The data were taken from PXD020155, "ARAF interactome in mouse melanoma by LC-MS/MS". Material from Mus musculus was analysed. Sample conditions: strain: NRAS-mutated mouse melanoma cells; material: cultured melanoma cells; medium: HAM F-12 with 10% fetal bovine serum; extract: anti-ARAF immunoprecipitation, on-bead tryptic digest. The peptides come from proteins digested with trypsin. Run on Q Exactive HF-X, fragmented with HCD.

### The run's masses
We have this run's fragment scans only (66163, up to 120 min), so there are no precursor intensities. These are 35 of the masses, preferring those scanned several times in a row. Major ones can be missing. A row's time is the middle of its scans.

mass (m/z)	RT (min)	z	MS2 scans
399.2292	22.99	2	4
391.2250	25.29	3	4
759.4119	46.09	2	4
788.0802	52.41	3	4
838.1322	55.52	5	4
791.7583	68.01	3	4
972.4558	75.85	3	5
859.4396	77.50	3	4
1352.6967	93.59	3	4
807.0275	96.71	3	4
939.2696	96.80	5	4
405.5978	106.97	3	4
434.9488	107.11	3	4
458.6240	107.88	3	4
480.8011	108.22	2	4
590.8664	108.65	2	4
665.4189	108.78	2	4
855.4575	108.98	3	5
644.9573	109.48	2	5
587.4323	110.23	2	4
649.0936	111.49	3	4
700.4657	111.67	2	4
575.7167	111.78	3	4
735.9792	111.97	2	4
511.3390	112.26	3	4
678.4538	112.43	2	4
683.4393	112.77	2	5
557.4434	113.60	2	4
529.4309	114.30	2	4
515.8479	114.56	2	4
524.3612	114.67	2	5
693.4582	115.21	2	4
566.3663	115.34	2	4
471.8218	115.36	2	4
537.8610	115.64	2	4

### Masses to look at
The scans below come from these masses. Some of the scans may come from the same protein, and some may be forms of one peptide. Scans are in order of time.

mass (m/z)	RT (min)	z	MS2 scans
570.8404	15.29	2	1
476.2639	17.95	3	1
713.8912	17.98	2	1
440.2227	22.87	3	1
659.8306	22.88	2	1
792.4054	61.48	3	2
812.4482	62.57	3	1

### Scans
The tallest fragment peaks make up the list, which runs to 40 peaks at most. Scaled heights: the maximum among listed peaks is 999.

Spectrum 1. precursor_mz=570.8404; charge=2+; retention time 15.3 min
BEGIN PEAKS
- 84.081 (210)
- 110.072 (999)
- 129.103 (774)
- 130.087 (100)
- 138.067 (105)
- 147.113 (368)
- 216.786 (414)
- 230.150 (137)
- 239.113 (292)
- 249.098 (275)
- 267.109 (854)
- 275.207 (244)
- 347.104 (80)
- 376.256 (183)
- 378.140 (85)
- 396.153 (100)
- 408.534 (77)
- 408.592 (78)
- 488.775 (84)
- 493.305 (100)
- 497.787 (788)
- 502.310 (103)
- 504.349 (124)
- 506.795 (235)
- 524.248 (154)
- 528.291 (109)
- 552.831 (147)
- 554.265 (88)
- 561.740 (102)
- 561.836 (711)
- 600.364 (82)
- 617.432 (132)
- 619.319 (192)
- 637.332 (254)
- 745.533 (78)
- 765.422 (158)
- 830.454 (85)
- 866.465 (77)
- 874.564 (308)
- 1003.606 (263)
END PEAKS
Plausible peptides:
- HETAKVVTKK - almost certain, 99%
Protein: Gag-Pol polyprotein (gag-pro-pol, G4V4Z1)
Peak labels: 84.081 immonium K-NH3; 110.072 immonium H; 129.103 y1-H2O; 130.087 y1-NH3; 147.113 y1; 230.150 internal-TK; 239.113 a2; 249.098 b2-H2O; 267.109 b2; 275.207 y2; 376.256 y3; 488.775 b9-H2O^2; 493.305 y9-H2O^2; 497.787 b9^2; 502.310 y9^2; 561.836 prec-H2O^2; 765.422 b7; 866.465 b8; 874.564 y8; 1003.606 y9

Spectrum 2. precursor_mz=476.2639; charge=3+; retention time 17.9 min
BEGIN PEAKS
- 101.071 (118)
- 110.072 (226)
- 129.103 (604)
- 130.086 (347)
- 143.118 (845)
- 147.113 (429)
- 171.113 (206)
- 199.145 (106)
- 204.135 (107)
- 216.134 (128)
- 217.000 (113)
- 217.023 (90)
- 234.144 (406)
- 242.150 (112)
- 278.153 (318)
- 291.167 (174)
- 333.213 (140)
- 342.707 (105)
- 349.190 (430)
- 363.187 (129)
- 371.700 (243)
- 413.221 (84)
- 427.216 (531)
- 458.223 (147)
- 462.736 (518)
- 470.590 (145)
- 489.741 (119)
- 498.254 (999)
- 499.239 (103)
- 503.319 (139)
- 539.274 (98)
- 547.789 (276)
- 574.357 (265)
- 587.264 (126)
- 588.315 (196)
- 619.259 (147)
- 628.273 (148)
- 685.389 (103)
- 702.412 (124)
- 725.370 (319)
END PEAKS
Plausible peptides:
- SGVRSTHQAAVVSK - almost certain, 99%
Protein: Caldesmon 1 (Cald1, E9QA16)
Peak labels: 101.071 immonium Q; 110.072 immonium H; 129.103 y1-H2O; 130.086 y1-NH3; 143.118 internal-AV-CO; 147.113 y1; 171.113 internal-AV; 199.145 internal-VV; 216.134 a3; 234.144 y2; 242.150 internal-AAV; 333.213 y3; 342.707 y7-H2O^2; 363.187 b7^2; 427.216 b8^2; 462.736 b9^2; 470.590 prec-NH3^3; 489.741 b10-NH3^2; 498.254 b10^2; 503.319 y5; 539.274 b11-NH3^2; 547.789 b11^2; 574.357 y6; 588.315 b6; 685.389 y7-NH3; 702.412 y7; 725.370 b7

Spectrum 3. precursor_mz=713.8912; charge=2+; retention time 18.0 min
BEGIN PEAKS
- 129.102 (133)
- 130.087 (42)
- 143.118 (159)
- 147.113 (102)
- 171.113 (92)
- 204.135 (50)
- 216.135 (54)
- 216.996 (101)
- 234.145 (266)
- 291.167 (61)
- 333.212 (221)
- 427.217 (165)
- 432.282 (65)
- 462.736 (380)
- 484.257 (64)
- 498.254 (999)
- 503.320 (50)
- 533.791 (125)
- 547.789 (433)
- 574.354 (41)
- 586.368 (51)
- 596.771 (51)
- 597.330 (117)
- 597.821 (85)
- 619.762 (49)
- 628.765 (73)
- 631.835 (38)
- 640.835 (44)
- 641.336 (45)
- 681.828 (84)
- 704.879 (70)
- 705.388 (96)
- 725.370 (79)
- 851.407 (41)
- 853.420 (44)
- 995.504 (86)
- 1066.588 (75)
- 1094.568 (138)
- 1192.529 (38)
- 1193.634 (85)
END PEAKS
The same neutral mass as scan 2, at another charge and at about the same time. Shared peaks include scan 2's b9^2, b10^2, b11^2, y1, y2, y3, y5 and y6.
Plausible peptides:
- SGVRSTHQAAVVSK - almost certain, 99%
Protein: Caldesmon 1 (Cald1, E9QA16)
Peak labels: 129.102 y1-H2O; 130.087 y1-NH3; 143.118 internal-AV-CO; 147.113 y1; 171.113 internal-AV; 216.135 a3; 234.145 y2; 333.212 y3; 427.217 b8^2; 432.282 y4; 462.736 b9^2; 498.254 b10^2; 503.320 y5; 547.789 b11^2; 574.354 y6; 597.330 b12^2; 631.835 b13-H2O^2; 640.835 b13^2; 641.336 b13^2+i; 704.879 prec-H2O^2; 725.370 b7; 853.420 b8; 995.504 b10; 1094.568 b11; 1193.634 b12

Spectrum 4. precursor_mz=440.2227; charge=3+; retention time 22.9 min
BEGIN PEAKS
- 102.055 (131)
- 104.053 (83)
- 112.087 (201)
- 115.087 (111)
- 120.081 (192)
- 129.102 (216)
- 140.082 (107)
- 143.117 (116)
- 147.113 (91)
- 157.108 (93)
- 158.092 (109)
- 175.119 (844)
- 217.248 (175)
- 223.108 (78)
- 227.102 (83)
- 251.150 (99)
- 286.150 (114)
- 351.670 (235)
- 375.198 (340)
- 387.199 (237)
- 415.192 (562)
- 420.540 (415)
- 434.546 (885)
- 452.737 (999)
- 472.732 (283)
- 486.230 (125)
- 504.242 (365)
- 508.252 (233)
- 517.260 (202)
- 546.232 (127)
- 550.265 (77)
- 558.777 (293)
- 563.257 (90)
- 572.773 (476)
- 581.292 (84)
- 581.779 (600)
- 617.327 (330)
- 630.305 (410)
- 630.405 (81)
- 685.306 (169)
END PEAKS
Plausible peptides:
- REEMRLEAER - almost certain, 99%
Protein: Caldesmon 1 (Cald1, E9QA16)
Peak labels: 102.055 immonium E; 104.053 immonium M; 112.087 immonium R-NH3; 157.108 y1-H2O; 158.092 y1-NH3; 175.119 y1; 286.150 b2; 351.670 b5^2; 375.198 y3; 387.199 a3; 415.192 b3; 434.546 prec-NH3^3; 452.737 y7^2; 472.732 b7^2; 486.230 y4-H2O; 504.242 y4; 508.252 b8^2; 517.260 y8^2; 546.232 b4; 572.773 b9^2; 581.779 y9^2; 617.327 y5; 685.306 b5-NH3

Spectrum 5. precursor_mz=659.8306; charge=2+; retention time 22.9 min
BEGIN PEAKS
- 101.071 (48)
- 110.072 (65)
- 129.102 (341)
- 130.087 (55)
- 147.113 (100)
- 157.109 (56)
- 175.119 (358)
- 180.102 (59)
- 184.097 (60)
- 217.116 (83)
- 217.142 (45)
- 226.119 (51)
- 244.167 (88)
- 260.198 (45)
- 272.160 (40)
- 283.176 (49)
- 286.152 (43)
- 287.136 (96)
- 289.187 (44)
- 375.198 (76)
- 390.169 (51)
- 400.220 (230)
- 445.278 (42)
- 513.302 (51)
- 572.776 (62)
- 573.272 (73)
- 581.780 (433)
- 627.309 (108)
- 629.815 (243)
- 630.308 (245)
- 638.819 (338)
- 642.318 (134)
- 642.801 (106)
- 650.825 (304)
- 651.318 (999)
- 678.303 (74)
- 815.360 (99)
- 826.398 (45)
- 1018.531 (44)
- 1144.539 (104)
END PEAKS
Same neutral mass as scan 4, in a different charge state and at about the same time. Shared peaks include that scan's b2, b9^2, y1, y3 and y9^2.
Plausible peptides:
- REEMRLEAER - highly likely, 90%
Protein: Caldesmon 1 (Cald1, E9QA16)
Peak labels: 157.109 y1-H2O; 175.119 y1; 286.152 b2; 287.136 y2-NH3; 375.198 y3; 572.776 b9^2; 573.272 y9-NH3^2; 581.780 y9^2; 650.825 prec-H2O^2; 651.318 prec-NH3^2; 1144.539 b9

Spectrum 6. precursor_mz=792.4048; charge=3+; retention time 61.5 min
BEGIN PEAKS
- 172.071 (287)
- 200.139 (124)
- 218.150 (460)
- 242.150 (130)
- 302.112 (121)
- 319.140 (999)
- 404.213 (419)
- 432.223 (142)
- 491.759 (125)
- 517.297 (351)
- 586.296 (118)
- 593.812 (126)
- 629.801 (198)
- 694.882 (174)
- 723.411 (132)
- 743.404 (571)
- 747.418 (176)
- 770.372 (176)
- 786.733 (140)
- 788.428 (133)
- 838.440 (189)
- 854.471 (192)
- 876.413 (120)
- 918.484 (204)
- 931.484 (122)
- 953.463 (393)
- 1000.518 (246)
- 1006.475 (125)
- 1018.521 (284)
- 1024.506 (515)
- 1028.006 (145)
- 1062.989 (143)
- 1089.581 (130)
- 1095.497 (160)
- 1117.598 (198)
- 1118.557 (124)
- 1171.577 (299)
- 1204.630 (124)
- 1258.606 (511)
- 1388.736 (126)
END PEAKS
Plausible peptides:
- LGSRLYGPSSVSFADDFVRSSK - highly likely, 90%
Protein: Serpin H1 (Serpinh1, P19324)
Peak labels: 586.296 y10^2; 593.812 b12-H2O^2; 629.801 y11^2; 723.411 y6; 747.418 b7; 786.733 prec-NH3^3; 838.440 y7; 931.484 b9; 953.463 y8; 1000.518 b10-H2O; 1018.521 b10; 1024.506 y9; 1028.006 b19^2; 1117.598 b11; 1171.577 y10; 1204.630 b12; 1258.606 y11

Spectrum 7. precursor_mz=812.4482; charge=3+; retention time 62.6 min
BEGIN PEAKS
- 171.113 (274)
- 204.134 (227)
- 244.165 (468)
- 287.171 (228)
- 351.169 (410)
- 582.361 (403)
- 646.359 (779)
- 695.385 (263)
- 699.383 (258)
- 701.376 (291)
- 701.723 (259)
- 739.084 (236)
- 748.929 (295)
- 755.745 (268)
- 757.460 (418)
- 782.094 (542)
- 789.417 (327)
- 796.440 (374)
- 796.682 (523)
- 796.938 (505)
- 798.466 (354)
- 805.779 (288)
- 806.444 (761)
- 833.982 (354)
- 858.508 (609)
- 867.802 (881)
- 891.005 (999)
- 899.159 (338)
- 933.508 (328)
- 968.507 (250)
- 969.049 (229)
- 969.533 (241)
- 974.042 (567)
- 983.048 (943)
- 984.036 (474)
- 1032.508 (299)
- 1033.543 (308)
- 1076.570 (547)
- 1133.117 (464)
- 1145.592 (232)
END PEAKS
Plausible peptides:
- AVLSAEKLRDEEVHTGLGELLR - about even, 60%
- something else - about even, 40%
Protein: Serpin H1 (Serpinh1, P19324), if the peptide is right
Peak labels: 171.113 b2; 755.745 y20^3; 757.460 y7; 789.417 b14^2; 806.444 prec-H2O^3; 858.508 y8; 1076.570 y19^2; 1133.117 y20^2
Probably mixed in: INRVTDRNITLSLVANPSHLEAADPVVM[+15.9949]GK, 4+, precursor 812.44. Ions: 204.134 y2; 351.169 y3; 646.359 y6; 699.383 b6; 1032.508 y10; 1145.592 y11

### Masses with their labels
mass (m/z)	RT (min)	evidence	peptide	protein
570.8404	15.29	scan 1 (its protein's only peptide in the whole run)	HETAKVVTKK	gag-pro-pol (rests on one peptide)
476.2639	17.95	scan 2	SGVRSTHQAAVVSK	Cald1
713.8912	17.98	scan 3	SGVRSTHQAAVVSK	Cald1
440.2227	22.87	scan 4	REEMRLEAER	Cald1
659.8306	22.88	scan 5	REEMRLEAER	Cald1
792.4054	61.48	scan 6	LGSRLYGPSSVSFADDFVRSSK	Serpinh1
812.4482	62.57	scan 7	AVLSAEKLRDEEVHTGLGELLR (uncertain)	Serpinh1, if the peptide is right

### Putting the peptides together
- Scans 2, 3, 4 and 5: 2 peptides of Caldesmon 1 (Cald1, E9QA16). These scans cover residues 15-24 and 404-417 of its 536 residues.